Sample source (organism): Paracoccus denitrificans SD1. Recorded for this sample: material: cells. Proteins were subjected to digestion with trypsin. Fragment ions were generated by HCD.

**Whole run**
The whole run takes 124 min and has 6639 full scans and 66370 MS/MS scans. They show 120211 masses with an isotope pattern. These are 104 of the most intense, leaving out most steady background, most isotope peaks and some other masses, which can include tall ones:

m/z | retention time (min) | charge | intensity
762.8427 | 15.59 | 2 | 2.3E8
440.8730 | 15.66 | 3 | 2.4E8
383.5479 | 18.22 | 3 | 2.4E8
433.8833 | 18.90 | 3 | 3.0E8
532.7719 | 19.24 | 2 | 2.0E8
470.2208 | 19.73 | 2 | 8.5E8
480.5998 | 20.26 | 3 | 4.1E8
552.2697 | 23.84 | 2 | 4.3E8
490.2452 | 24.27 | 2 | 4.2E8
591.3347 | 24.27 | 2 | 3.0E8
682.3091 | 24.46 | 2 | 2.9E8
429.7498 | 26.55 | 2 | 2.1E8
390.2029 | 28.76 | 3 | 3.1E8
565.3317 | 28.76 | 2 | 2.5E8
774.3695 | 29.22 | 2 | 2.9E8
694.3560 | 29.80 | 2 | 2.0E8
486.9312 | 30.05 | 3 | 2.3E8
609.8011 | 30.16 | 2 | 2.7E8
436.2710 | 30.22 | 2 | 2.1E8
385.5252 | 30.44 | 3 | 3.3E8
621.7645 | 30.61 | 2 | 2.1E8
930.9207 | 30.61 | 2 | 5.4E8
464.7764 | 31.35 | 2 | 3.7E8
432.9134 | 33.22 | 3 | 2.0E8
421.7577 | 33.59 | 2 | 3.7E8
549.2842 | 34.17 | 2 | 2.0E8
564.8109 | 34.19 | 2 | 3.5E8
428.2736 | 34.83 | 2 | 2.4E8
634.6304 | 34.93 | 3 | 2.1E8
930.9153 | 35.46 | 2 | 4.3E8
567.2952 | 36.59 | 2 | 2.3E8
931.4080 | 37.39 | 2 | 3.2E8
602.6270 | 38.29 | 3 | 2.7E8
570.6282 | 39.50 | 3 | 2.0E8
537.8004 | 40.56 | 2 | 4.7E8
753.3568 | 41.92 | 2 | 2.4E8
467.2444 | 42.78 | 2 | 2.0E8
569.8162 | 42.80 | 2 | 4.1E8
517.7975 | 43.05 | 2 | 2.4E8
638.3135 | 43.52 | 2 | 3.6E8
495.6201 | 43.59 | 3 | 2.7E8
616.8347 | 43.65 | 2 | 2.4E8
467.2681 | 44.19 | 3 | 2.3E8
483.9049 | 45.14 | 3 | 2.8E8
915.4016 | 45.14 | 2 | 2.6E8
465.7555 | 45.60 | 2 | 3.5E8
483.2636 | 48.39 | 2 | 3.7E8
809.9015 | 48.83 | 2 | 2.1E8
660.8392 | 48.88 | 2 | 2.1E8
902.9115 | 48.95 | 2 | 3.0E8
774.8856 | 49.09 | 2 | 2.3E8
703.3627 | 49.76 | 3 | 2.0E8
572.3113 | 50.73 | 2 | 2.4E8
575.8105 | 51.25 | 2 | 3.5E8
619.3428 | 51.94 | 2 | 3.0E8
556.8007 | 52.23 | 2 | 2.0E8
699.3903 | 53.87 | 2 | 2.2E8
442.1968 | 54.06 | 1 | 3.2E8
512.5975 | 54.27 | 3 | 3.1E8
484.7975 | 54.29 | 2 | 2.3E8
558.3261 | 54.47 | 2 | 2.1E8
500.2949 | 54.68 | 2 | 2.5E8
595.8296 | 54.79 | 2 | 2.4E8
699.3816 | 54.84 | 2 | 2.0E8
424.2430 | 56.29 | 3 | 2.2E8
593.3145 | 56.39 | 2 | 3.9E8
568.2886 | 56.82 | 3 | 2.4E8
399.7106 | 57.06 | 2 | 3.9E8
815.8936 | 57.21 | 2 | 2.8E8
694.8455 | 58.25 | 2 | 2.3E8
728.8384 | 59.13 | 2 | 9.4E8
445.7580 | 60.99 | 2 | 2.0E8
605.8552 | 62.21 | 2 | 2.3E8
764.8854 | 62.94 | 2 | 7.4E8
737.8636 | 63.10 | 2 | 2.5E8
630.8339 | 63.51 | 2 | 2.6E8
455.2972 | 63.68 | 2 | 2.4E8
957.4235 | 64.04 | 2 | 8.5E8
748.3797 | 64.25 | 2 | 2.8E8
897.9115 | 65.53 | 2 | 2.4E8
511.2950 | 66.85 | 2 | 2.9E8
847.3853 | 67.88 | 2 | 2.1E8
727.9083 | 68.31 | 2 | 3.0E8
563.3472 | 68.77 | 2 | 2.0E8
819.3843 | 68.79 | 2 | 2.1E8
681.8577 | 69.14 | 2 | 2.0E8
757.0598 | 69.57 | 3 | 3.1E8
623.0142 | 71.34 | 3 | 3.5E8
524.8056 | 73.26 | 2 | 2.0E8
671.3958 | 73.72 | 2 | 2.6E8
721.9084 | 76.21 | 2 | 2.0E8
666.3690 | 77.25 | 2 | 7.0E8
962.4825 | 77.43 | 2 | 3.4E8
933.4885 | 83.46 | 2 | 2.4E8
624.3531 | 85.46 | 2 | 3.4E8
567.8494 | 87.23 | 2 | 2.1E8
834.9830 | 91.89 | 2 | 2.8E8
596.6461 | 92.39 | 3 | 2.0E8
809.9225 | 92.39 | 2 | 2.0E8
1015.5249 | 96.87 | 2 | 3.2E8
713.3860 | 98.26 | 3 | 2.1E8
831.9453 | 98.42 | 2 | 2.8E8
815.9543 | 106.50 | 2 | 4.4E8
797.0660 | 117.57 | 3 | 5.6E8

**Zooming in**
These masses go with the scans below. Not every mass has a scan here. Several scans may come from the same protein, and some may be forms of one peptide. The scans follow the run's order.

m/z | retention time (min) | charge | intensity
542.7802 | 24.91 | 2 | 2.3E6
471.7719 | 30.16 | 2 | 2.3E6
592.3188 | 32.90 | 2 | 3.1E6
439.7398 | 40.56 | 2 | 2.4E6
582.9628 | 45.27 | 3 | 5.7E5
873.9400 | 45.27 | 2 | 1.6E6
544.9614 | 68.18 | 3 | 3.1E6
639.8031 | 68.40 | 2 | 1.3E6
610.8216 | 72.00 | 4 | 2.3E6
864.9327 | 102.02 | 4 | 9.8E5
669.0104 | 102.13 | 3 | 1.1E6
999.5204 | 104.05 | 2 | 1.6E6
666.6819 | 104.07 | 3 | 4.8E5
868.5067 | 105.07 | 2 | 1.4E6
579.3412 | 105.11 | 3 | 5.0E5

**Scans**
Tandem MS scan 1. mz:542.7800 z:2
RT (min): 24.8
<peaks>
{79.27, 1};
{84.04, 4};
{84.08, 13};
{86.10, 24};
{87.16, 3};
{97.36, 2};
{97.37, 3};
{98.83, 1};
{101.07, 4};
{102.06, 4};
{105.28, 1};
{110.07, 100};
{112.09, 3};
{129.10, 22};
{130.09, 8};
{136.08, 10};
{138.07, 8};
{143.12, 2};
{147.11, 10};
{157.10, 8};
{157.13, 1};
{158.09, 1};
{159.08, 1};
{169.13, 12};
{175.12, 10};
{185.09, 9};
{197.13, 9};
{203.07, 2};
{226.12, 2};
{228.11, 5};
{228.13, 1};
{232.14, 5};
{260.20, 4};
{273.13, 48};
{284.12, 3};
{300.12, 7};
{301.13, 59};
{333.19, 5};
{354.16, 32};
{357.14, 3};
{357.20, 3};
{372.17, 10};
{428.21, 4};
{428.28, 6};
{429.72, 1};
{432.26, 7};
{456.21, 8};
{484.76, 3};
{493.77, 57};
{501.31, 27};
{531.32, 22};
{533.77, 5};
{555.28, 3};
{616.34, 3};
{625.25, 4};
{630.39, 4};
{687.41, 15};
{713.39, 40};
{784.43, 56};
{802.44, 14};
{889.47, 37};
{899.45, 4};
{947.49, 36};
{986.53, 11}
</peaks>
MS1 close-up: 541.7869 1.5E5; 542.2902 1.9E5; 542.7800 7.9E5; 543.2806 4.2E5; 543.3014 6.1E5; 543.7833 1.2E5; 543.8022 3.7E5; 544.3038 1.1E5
Best match: HYAPDGLVGR - 0.99
Source protein: Export-related chaperone CsaA (Pden_2197, A1B445)
Peak assignments:
* 86.10 = immonium L/I
* 110.07 = immonium H
* 112.09 = immonium R-NH3
* 129.10 = int. VG-CO
* 136.08 = immonium Y
* 157.10 = int. VG
* 158.09 = y1-NH3
* 175.12 = y1
* 232.14 = y2
* 273.13 = a2
* 284.12 = int. APD
* 301.13 = b2
* 354.16 = b3-H2O
* 357.20 = y7++
* 372.17 = b3
* 501.31 = y5
* 533.77 = parent-H2O++
* 616.34 = y6
* 713.39 = y7
* 784.43 = y8
* 947.49 = y9
Probably mixed in: VPSDGVVVTGR (2+), giving b2 197.13, y3 333.19, b5 456.21, y5 531.32, b6 555.28, y6 630.39, y7 687.41, y8 802.44, y9 889.47, y10 986.53

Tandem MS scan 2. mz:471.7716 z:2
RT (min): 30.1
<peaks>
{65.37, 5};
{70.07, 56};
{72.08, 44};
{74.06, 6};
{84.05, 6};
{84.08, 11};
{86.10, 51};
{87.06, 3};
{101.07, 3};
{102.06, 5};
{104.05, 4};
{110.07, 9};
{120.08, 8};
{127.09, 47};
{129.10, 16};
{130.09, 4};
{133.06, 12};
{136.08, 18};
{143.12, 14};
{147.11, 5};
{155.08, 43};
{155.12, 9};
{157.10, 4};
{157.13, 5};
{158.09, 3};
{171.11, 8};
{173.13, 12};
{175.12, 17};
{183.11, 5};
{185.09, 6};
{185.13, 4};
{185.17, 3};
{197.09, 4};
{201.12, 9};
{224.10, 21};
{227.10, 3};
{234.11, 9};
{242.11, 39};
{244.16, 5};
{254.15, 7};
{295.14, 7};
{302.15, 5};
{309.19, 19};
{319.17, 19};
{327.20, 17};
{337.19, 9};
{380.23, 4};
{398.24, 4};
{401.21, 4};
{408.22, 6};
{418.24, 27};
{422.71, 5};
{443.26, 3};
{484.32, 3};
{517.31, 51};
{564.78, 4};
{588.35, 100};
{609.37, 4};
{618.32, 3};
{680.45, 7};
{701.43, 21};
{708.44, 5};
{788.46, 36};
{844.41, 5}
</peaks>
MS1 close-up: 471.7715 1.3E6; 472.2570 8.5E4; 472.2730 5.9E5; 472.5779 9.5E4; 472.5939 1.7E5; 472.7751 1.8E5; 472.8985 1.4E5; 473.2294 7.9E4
Best match: GPSIAVVGSR - 0.99
Source protein: SMF family protein (Pden_3129, A1B6R6)
Peak assignments:
* 70.07 = immonium P
* 72.08 = immonium V
* 86.10 = immonium L/I
* 127.09 = a2
* 129.10 = int. VG-CO
* 143.12 = int. AV-CO
* 155.08 = b2
* 157.10 = int. VG
* 157.13 = int. IA-CO
* 158.09 = y1-NH3
* 171.11 = int. AV
* 173.13 = int. SI-CO
* 175.12 = y1
* 183.11 = int. SI-H2O
* 185.09 = int. PS
* 185.13 = int. IA
* 201.12 = int. SI
* 224.10 = b3-H2O
* 242.11 = b3
* 302.15 = y3-NH3
* 319.17 = y3
* 327.20 = int. AVVG
* 337.19 = b4-H2O
* 401.21 = y4-NH3
* 408.22 = b5-H2O
* 418.24 = y4
* 443.26 = y9++
* 517.31 = y5
* 588.35 = y6
* 701.43 = y7
* 788.46 = y8

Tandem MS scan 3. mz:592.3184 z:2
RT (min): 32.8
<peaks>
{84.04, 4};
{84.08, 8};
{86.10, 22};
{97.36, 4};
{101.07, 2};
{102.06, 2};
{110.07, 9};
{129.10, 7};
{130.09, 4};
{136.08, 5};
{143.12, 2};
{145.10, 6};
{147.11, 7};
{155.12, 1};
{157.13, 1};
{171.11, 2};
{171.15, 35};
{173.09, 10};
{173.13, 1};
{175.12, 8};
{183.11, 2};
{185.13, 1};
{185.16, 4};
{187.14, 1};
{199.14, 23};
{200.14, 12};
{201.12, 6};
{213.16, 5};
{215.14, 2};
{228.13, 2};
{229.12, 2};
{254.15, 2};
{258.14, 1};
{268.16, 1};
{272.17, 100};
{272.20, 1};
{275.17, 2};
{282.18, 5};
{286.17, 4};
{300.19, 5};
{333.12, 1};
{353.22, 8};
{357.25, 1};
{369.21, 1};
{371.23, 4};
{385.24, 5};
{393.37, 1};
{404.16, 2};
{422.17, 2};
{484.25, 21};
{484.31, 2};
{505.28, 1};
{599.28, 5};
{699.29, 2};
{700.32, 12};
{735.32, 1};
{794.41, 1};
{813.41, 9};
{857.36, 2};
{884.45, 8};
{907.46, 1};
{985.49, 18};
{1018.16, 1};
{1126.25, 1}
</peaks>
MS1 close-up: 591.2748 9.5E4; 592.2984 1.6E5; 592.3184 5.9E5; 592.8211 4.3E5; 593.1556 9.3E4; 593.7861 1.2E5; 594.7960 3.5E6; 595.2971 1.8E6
Best match: VVTALTDPDPR - 0.99
Source protein: Riboflavin biosynthesis protein RibD (Pden_1561, A1B2B7)
Peak assignments:
* 86.10 = immonium L/I
* 145.10 = int. TA-CO
* 157.13 = int. AL-CO
* 171.15 = a2
* 173.09 = int. TA
* 173.13 = int. VT-CO
* 175.12 = y1
* 183.11 = int. VT-H2O
* 185.13 = int. AL
* 187.14 = int. LT-CO
* 199.14 = b2
* 201.12 = int. VT
* 215.14 = int. LT
* 268.16 = int. TAL-H2O
* 272.17 = y2
* 272.20 = a3
* 282.18 = b3-H2O
* 286.17 = int. TAL
* 300.19 = b3
* 353.22 = b4-H2O
* 371.23 = b4
* 385.24 = int. VTAL
* 484.25 = y4
* 484.31 = b5
* 599.28 = y5
* 700.32 = y6
* 813.41 = y7
* 884.45 = y8
* 985.49 = y9

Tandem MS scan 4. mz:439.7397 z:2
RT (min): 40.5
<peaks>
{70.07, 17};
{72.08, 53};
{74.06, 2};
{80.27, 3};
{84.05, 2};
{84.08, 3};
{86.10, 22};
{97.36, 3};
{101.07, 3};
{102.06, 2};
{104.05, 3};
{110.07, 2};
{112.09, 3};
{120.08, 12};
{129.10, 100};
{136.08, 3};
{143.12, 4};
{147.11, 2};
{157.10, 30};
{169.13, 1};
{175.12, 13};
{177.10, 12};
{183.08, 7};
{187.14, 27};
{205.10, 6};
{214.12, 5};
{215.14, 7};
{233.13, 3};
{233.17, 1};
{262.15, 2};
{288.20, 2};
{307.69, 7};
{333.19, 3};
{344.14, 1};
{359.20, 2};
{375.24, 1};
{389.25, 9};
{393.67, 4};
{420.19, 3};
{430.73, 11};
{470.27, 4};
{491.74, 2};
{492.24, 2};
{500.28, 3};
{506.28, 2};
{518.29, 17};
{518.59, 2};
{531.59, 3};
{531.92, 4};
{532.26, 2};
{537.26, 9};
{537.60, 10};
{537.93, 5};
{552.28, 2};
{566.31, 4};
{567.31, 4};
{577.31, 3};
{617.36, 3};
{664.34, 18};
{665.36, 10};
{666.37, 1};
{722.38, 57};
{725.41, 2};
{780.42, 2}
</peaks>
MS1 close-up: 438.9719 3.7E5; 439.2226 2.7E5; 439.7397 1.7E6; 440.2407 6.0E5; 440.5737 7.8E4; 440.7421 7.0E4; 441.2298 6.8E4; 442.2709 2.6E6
Best match: GVGFETLR - 0.99
Source protein: SMF family protein (Pden_3129, A1B6R6)
Peak assignments:
* 72.08 = immonium V
* 74.06 = immonium T
* 84.05 = immonium E-H2O
* 86.10 = immonium L/I
* 102.06 = immonium E
* 112.09 = immonium R-NH3
* 120.08 = immonium F
* 129.10 = a2
* 157.10 = b2
* 175.12 = y1
* 177.10 = int. GF-CO
* 205.10 = int. GF
* 214.12 = b3
* 288.20 = y2
* 389.25 = y3
* 430.73 = parent-H2O++
* 500.28 = y4-H2O
* 518.29 = y4
* 665.36 = y5
* 722.38 = y6
Probably mixed in: TLSAMLSR (2+), giving b2 215.14, y2 262.15, y3 375.24, y4 506.28, y5 577.31, y6 664.34

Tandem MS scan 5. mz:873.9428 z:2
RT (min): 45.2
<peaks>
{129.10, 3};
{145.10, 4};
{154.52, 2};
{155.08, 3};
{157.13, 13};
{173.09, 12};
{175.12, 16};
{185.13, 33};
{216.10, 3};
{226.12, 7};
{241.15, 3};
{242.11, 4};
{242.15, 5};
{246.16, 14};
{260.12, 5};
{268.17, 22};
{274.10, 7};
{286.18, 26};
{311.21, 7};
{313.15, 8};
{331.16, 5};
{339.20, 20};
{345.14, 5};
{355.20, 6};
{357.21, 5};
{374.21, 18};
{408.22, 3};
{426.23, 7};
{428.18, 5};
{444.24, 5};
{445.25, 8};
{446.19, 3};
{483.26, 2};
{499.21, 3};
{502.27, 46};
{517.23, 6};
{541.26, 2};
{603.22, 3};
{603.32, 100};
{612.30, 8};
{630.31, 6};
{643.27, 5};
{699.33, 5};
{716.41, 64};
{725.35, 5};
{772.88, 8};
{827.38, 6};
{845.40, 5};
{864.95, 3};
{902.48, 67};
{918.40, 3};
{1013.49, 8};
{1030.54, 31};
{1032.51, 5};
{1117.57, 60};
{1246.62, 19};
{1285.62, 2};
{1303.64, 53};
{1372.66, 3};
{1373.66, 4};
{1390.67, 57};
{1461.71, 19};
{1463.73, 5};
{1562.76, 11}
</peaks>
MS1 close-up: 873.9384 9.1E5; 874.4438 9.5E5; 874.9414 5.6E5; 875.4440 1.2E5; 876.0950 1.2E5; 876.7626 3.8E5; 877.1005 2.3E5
Best match: IATASGESQWITGAQAR - 0.99
Source protein: Riboflavin biosynthesis protein RibD (Pden_1561, A1B2B7)
Peak assignments:
* 145.10 = int. AT-CO
* 155.08 = int. AT-H2O
* 157.13 = a2
* 173.09 = int. AT
* 175.12 = y1
* 185.13 = b2
* 216.10 = int. SQ
* 242.11 = int. TAS-H2O
* 246.16 = y2
* 260.12 = int. TAS
* 268.17 = b3-H2O
* 274.10 = int. SGE
* 286.18 = b3
* 331.16 = int. ATAS
* 339.20 = b4-H2O
* 345.14 = int. ESQ
* 357.21 = b4
* 374.21 = y3
* 426.23 = b5-H2O
* 444.24 = b5
* 445.25 = y4
* 483.26 = b6-H2O
* 502.27 = y5
* 603.32 = y6
* 612.30 = b7-H2O
* 630.31 = b7
* 699.33 = b8-H2O
* 716.41 = y7
* 772.88 = y15-H2O++
* 827.38 = b9-H2O
* 845.40 = b9
* 902.48 = y8
* 1030.54 = y9
* 1117.57 = y10
* 1246.62 = y11
* 1303.64 = y12
* 1372.66 = y13-H2O
* 1373.66 = b14
* 1390.67 = y13
* 1461.71 = y14
* 1562.76 = y15

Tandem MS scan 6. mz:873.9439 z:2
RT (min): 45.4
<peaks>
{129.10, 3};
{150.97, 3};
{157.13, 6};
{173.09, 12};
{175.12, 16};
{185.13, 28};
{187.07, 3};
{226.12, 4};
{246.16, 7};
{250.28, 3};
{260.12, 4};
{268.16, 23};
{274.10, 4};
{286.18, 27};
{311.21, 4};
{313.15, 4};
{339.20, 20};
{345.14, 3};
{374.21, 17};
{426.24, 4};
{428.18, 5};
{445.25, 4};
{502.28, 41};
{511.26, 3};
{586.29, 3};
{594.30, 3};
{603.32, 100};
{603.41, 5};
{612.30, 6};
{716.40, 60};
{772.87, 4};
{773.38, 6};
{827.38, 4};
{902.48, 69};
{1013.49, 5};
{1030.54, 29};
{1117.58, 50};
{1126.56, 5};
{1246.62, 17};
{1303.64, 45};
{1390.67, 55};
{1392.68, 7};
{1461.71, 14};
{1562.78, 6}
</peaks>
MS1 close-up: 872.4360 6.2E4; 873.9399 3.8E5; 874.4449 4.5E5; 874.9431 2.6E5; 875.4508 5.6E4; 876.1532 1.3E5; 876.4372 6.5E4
The same precursor as scan 5 and at about the same time. Shared peaks include that scan's y7, y8, y9, y10, y11, y12, y13 and y14.
Best match: IATASGESQWITGAQAR - 0.99
Source protein: Riboflavin biosynthesis protein RibD (Pden_1561, A1B2B7)
Peak assignments:
* 157.13 = a2
* 173.09 = int. AT
* 175.12 = y1
* 185.13 = b2
* 187.07 = int. GE
* 246.16 = y2
* 260.12 = int. TAS
* 268.16 = b3-H2O
* 274.10 = int. SGE
* 286.18 = b3
* 339.20 = b4-H2O
* 345.14 = int. ESQ
* 374.21 = y3
* 426.24 = b5-H2O
* 445.25 = y4
* 502.28 = y5
* 586.29 = y6-NH3
* 603.32 = y6
* 612.30 = b7-H2O
* 716.40 = y7
* 772.87 = y15-H2O++
* 827.38 = b9-H2O
* 902.48 = y8
* 1030.54 = y9
* 1117.58 = y10
* 1126.56 = b11-H2O
* 1246.62 = y11
* 1303.64 = y12
* 1390.67 = y13
* 1461.71 = y14

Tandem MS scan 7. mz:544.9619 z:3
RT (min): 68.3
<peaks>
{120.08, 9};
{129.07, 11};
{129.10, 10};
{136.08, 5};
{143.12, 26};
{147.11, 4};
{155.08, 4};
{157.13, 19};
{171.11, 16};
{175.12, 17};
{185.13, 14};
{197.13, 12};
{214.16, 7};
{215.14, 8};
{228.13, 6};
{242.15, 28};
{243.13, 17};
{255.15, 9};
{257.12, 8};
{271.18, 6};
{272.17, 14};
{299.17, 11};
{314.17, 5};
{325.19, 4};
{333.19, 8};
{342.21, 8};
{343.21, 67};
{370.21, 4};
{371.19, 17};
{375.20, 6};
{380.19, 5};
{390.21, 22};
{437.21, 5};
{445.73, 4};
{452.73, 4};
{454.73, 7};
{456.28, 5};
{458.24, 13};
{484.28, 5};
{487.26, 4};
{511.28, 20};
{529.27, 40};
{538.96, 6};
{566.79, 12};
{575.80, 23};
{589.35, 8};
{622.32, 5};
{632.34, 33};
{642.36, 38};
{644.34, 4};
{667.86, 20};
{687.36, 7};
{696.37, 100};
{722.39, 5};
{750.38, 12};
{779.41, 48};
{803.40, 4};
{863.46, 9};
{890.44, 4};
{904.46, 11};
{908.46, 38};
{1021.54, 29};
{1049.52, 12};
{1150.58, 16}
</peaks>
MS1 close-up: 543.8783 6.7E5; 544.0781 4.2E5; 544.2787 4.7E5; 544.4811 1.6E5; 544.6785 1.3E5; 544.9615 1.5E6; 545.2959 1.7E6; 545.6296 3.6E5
Best match: AGIGALELEHLADAPR - 0.99
Source protein: Riboflavin biosynthesis protein RibD (Pden_1561, A1B2B7)
Peak assignments:
* 129.07 = b2
* 143.12 = int. GI-CO
* 157.13 = int. AL-CO
* 171.11 = int. GI
* 175.12 = y1
* 185.13 = int. AL
* 214.16 = a3
* 215.14 = int. LE-CO
* 228.13 = int. GIG
* 242.15 = b3
* 243.13 = int. LE
* 255.15 = y2-NH3
* 271.18 = a4
* 272.17 = y2
* 299.17 = b4
* 314.17 = int. ALE
* 342.21 = a5
* 343.21 = y3
* 370.21 = b5
* 371.19 = int. GALE
* 380.19 = int. LEH
* 390.21 = y7++
* 437.21 = int. HLAD
* 445.73 = y8-H2O++
* 454.73 = y8++
* 458.24 = y4
* 487.26 = b10-H2O++
* 511.28 = y9++
* 529.27 = y5
* 538.96 = parent-H2O+++
* 566.79 = y10-H2O++
* 575.80 = y10++
* 632.34 = y11++
* 642.36 = y6
* 667.86 = y12++
* 687.36 = y13-H2O++
* 696.37 = y13++
* 779.41 = y7
* 908.46 = y8
* 1021.54 = y9
* 1150.58 = y10

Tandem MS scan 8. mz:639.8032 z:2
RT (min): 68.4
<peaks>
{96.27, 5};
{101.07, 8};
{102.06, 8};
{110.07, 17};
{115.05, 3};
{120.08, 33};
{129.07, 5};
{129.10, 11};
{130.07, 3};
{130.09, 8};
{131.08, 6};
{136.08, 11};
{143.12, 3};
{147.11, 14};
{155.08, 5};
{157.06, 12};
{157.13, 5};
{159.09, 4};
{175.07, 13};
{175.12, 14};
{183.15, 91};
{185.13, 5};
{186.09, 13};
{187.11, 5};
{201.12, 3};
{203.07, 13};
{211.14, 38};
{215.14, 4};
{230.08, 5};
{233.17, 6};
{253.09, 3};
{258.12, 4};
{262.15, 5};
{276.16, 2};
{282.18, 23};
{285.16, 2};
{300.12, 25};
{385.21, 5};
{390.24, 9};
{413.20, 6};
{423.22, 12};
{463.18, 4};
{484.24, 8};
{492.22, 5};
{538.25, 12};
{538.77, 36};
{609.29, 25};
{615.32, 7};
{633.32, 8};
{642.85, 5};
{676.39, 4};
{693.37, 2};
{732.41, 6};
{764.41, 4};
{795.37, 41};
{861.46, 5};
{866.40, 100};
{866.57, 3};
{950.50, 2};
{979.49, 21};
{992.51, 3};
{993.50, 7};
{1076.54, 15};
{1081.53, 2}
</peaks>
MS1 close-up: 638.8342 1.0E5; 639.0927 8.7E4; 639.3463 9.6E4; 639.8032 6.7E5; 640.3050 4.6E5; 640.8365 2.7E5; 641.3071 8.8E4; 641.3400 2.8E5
Best match: SDPIAWADFEK - 0.99
Source protein: Export-related chaperone CsaA (Pden_2197, A1B445)
Peak assignments:
* 102.06 = immonium E
* 120.08 = immonium F
* 129.10 = y1-H2O
* 130.09 = y1-NH3
* 147.11 = y1
* 157.13 = int. IA-CO
* 159.09 = immonium W
* 175.07 = a2
* 183.15 = int. PI-CO
* 185.13 = int. IA
* 203.07 = b2
* 211.14 = int. PI
* 258.12 = int. AW
* 276.16 = y2
* 282.18 = int. PIA
* 300.12 = b3
* 385.21 = a4
* 413.20 = b4
* 423.22 = y3
* 463.18 = int. ADFE
* 484.24 = b5
* 538.25 = y4
* 538.77 = y9++
* 609.29 = y5
* 795.37 = y6
* 866.40 = y7
* 979.49 = y8
* 1076.54 = y9

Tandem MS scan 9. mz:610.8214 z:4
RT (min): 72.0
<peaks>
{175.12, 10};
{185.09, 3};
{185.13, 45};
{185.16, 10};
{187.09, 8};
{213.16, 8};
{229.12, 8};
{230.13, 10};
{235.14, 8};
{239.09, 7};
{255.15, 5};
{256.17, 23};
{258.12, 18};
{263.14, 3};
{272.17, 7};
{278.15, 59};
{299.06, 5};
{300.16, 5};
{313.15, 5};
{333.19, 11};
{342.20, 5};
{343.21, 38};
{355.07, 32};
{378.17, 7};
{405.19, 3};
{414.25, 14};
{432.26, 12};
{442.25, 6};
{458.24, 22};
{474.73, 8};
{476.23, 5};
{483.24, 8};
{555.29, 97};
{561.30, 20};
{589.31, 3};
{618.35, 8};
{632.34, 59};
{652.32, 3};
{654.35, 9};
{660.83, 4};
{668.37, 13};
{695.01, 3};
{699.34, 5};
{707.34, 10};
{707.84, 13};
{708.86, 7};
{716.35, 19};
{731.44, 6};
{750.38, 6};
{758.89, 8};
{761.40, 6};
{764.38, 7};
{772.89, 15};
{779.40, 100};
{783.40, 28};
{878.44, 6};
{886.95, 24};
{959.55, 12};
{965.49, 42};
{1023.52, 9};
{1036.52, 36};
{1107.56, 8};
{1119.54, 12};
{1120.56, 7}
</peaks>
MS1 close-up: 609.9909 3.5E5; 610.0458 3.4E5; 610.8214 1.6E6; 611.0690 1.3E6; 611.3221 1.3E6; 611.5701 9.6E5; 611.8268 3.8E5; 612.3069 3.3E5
Best match: VIFHSDKEYPSQLLDLPDAPR - 0.90
Source protein: SMF family protein (Pden_3129, A1B6R6)
Peak assignments:
* 175.12 = y1
* 185.09 = int. PS
* 185.16 = a2
* 213.16 = b2
* 229.12 = int. LD
* 255.15 = y2-NH3
* 272.17 = y2
* 278.15 = y5++
* 313.15 = int. PSQ
* 342.20 = int. LLD
* 343.21 = y3
* 458.24 = y4
* 555.29 = y5
* 652.32 = b11++
* 654.35 = int. PSQLLD
* 668.37 = y6
* 699.34 = b6
* 707.34 = b12-H2O++
* 707.84 = b12-NH3++
* 716.35 = b12++
* 764.38 = b13-NH3++
* 772.89 = b13++
* 783.40 = y7
* 878.44 = b15-NH3++
* 886.95 = b15++
* 1119.54 = b9
Probably mixed in: YVDLISGISVR (2+), giving b2 263.14, b3 378.17, y6 618.35, y7 731.44, y9 959.55

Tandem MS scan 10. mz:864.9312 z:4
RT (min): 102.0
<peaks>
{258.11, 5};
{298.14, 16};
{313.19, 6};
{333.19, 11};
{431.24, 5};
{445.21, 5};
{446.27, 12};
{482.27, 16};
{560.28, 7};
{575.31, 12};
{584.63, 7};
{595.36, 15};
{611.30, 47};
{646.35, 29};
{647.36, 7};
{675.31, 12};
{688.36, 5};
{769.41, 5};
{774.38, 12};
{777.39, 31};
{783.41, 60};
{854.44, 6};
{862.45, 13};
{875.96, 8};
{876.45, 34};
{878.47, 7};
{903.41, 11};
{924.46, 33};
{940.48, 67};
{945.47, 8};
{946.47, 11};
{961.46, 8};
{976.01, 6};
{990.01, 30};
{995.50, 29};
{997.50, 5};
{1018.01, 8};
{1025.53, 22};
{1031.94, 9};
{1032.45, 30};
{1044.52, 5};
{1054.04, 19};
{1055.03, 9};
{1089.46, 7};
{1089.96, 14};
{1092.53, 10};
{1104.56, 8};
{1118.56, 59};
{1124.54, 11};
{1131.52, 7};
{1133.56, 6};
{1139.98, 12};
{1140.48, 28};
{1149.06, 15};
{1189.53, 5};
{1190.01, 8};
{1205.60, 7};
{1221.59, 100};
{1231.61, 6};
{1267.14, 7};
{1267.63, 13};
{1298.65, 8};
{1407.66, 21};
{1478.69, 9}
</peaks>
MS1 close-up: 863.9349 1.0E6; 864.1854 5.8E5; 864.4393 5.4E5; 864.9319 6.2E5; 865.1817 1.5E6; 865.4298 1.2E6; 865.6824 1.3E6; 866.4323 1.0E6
Best match: RLPDLPGEGPEHGPLWQVAGEPEAFMAELGTR - 0.99
Source protein: Riboflavin biosynthesis protein RibD (Pden_1561, A1B2B7)
Peak assignments:
* 258.11 = int. AGE
* 298.14 = int. PEA
* 333.19 = y3
* 445.21 = int. PEAF
* 446.27 = y4
* 482.27 = b4
* 575.31 = y5
* 584.63 = b16+++
* 595.36 = b5
* 611.30 = y11++
* 646.35 = y6
* 777.39 = y7
* 783.41 = b15++
* 876.45 = b16++
* 878.47 = b8
* 924.46 = y8
* 940.48 = b17++
* 990.01 = b18++
* 995.50 = y9
* 1025.53 = b19++
* 1054.04 = b20++
* 1118.56 = b21++
* 1124.54 = y10
* 1221.59 = y11
* 1231.61 = b23++
* 1298.65 = b12
* 1407.66 = y13
* 1478.69 = y14

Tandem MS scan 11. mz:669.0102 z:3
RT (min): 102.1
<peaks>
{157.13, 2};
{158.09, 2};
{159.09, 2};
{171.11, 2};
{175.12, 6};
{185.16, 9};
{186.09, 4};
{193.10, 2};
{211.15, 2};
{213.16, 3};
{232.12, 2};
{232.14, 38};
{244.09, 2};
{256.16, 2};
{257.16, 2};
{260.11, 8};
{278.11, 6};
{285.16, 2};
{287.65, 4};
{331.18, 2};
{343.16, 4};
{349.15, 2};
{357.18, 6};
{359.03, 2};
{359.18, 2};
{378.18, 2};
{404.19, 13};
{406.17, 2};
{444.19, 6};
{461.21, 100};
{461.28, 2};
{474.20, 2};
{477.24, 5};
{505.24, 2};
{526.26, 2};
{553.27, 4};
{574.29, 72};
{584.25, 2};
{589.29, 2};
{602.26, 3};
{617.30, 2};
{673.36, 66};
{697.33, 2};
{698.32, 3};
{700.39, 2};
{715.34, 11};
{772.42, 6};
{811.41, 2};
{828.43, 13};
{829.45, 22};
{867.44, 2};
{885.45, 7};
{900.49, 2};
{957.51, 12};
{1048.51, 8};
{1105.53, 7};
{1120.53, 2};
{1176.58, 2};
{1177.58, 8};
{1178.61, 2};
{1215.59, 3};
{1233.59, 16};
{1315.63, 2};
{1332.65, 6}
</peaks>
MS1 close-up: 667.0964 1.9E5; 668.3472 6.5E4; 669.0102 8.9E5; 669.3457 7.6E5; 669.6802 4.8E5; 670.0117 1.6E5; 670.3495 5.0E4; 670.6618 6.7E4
Best match: AGMVDQLIGYGAGVVLGGDGR - 0.99
Source protein: Riboflavin biosynthesis protein RibD (Pden_1561, A1B2B7)
Peak assignments:
* 158.09 = y1-NH3
* 171.11 = int. IG
* 175.12 = y1
* 185.16 = int. VL-CO
* 186.09 = int. GAG
* 213.16 = int. VL
* 232.14 = y2
* 244.09 = int. DQ
* 256.16 = int. GVV
* 260.11 = b3
* 278.11 = int. GYG
* 285.16 = int. GAGV
* 287.65 = y6++
* 331.18 = a4
* 343.16 = int. VDQ
* 349.15 = int. GYGA
* 357.18 = int. DQL
* 359.18 = b4
* 404.19 = y4
* 444.19 = y5-NH3
* 461.21 = y5
* 474.20 = b5
* 574.29 = y6
* 584.25 = b6-H2O
* 589.29 = y13++
* 602.26 = b6
* 673.36 = y7
* 697.33 = b7-H2O
* 698.32 = b7-NH3
* 715.34 = b7
* 772.42 = y8
* 828.43 = b8
* 829.45 = y9
* 867.44 = b9-H2O
* 885.45 = b9
* 900.49 = y10
* 957.51 = y11
* 1048.51 = b10
* 1105.53 = b11
* 1176.58 = b12
* 1215.59 = b13-H2O
* 1233.59 = b13
* 1315.63 = b14-NH3
* 1332.65 = b14

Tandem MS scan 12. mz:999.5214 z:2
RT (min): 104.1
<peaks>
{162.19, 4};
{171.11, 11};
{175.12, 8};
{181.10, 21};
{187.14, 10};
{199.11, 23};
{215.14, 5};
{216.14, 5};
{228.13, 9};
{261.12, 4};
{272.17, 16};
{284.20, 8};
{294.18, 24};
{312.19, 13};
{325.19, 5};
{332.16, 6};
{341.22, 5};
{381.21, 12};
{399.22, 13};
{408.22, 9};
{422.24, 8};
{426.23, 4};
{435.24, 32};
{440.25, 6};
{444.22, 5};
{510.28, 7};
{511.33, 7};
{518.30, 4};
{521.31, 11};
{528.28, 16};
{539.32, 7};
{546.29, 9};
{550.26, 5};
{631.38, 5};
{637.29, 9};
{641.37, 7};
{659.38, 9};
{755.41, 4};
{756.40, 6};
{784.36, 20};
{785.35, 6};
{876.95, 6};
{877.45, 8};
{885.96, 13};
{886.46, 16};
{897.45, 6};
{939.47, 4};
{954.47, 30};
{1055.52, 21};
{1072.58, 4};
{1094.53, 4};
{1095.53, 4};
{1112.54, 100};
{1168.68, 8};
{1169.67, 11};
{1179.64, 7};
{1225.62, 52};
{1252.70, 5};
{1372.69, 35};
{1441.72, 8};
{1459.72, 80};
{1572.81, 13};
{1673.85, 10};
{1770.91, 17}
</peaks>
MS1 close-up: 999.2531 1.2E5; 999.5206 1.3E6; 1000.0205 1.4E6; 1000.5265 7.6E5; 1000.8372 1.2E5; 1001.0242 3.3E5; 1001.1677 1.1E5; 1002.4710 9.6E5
Best match: AGVPTISFLGTGIFSDYPR - 0.99
Source protein: SMF family protein (Pden_3129, A1B6R6)
Peak assignments:
* 171.11 = int. LG
* 175.12 = y1
* 181.10 = int. PT-H2O
* 187.14 = int. TI-CO
* 199.11 = int. PT
* 215.14 = int. TI
* 228.13 = b3
* 261.12 = int. YP
* 272.17 = y2
* 294.18 = int. PTI-H2O
* 312.19 = int. PTI
* 325.19 = b4
* 399.22 = int. PTIS
* 408.22 = b5-H2O
* 426.23 = b5
* 435.24 = y3
* 521.31 = b6-H2O
* 539.32 = b6
* 546.29 = int. PTISF
* 550.26 = y4
* 637.29 = y5
* 659.38 = int. PTISFL
* 755.41 = b8-H2O
* 784.36 = y6
* 876.95 = y16-H2O++
* 877.45 = y16-NH3++
* 885.96 = y16++
* 886.46 = y16++ 13C
* 897.45 = y7
* 954.47 = y8
* 1055.52 = y9
* 1094.53 = y10-H2O
* 1095.53 = y10-H2O 13C
* 1112.54 = y10
* 1225.62 = y11
* 1372.69 = y12
* 1441.72 = y13-H2O
* 1459.72 = y13
* 1572.81 = y14
* 1673.85 = y15
* 1770.91 = y16

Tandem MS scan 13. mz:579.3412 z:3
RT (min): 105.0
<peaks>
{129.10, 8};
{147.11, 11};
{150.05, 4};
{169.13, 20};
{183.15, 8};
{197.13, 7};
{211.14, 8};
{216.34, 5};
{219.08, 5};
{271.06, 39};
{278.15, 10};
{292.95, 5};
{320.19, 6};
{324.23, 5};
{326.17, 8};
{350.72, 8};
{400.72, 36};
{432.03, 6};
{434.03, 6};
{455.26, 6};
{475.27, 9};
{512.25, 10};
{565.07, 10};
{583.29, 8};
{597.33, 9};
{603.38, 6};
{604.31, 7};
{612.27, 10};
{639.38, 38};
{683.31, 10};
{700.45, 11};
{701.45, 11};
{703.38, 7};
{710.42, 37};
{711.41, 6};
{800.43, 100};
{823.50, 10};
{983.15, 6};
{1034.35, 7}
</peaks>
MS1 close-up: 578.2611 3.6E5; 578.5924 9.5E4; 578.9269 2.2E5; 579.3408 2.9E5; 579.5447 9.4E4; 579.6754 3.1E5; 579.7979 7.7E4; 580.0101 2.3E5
Best match: LQAALAAALIPVEWAAK - 0.99
Source protein: SMF family protein (Pden_3129, A1B6R6)
Peak assignments:
* 129.10 = y1-H2O
* 147.11 = y1
* 169.13 = int. PV-CO
* 183.15 = int. IP-CO
* 197.13 = int. PV
* 211.14 = int. IP
* 324.23 = int. LIP
* 326.17 = int. PVE
* 400.72 = y7++
* 475.27 = y4
* 512.25 = int. PVEW
* 583.29 = int. PVEWA
* 604.31 = y5
* 639.38 = b7
* 703.38 = y6
* 710.42 = b8
* 800.43 = y7
* 823.50 = b9

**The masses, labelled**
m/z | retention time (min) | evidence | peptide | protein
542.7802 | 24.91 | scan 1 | HYAPDGLVGR | Export-related chaperone CsaA (A1B445)
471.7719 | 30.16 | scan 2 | GPSIAVVGSR | SMF family protein (A1B6R6)
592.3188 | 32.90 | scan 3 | VVTALTDPDPR | Riboflavin biosynthesis protein RibD (A1B2B7)
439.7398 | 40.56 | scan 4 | GVGFETLR | SMF family protein (A1B6R6)
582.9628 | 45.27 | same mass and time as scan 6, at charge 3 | IATASGESQWITGAQAR | Riboflavin biosynthesis protein RibD (A1B2B7)
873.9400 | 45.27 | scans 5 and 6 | IATASGESQWITGAQAR | Riboflavin biosynthesis protein RibD (A1B2B7)
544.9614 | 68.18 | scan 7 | AGIGALELEHLADAPR | Riboflavin biosynthesis protein RibD (A1B2B7)
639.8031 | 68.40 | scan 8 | SDPIAWADFEK | Export-related chaperone CsaA (A1B445)
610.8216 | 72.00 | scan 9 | VIFHSDKEYPSQLLDLPDAPR | SMF family protein (A1B6R6)
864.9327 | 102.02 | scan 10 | RLPDLPGEGPEHGPLWQVAGEPEAFMAELGTR | Riboflavin biosynthesis protein RibD (A1B2B7)
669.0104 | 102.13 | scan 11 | AGMVDQLIGYGAGVVLGGDGR | Riboflavin biosynthesis protein RibD (A1B2B7)
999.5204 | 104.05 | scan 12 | AGVPTISFLGTGIFSDYPR | SMF family protein (A1B6R6)
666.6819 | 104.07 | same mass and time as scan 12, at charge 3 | AGVPTISFLGTGIFSDYPR | SMF family protein (A1B6R6)
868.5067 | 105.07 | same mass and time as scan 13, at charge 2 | LQAALAAALIPVEWAAK | SMF family protein (A1B6R6)
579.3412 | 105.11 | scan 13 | LQAALAAALIPVEWAAK | SMF family protein (A1B6R6)

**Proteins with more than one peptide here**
- Scans 1 and 8: 2 peptides of Export-related chaperone CsaA (Pden_2197, A1B445). These scans cover residues 2-12 and 56-65 of its 113 residues.
- Scans 2, 4, 9, 12 and 13: 5 peptides of SMF family protein (Pden_3129, A1B6R6). These scans cover residues 30-37, 102-122, 135-144, 187-205 and 242-258 of its 331 residues.
- Scans 3, 5, 6, 7, 10 and 11: 5 peptides of Riboflavin biosynthesis protein RibD (Pden_1561, A1B2B7). These scans cover residues 90-100, 155-171, 218-249 and 269-305 of its 325 residues.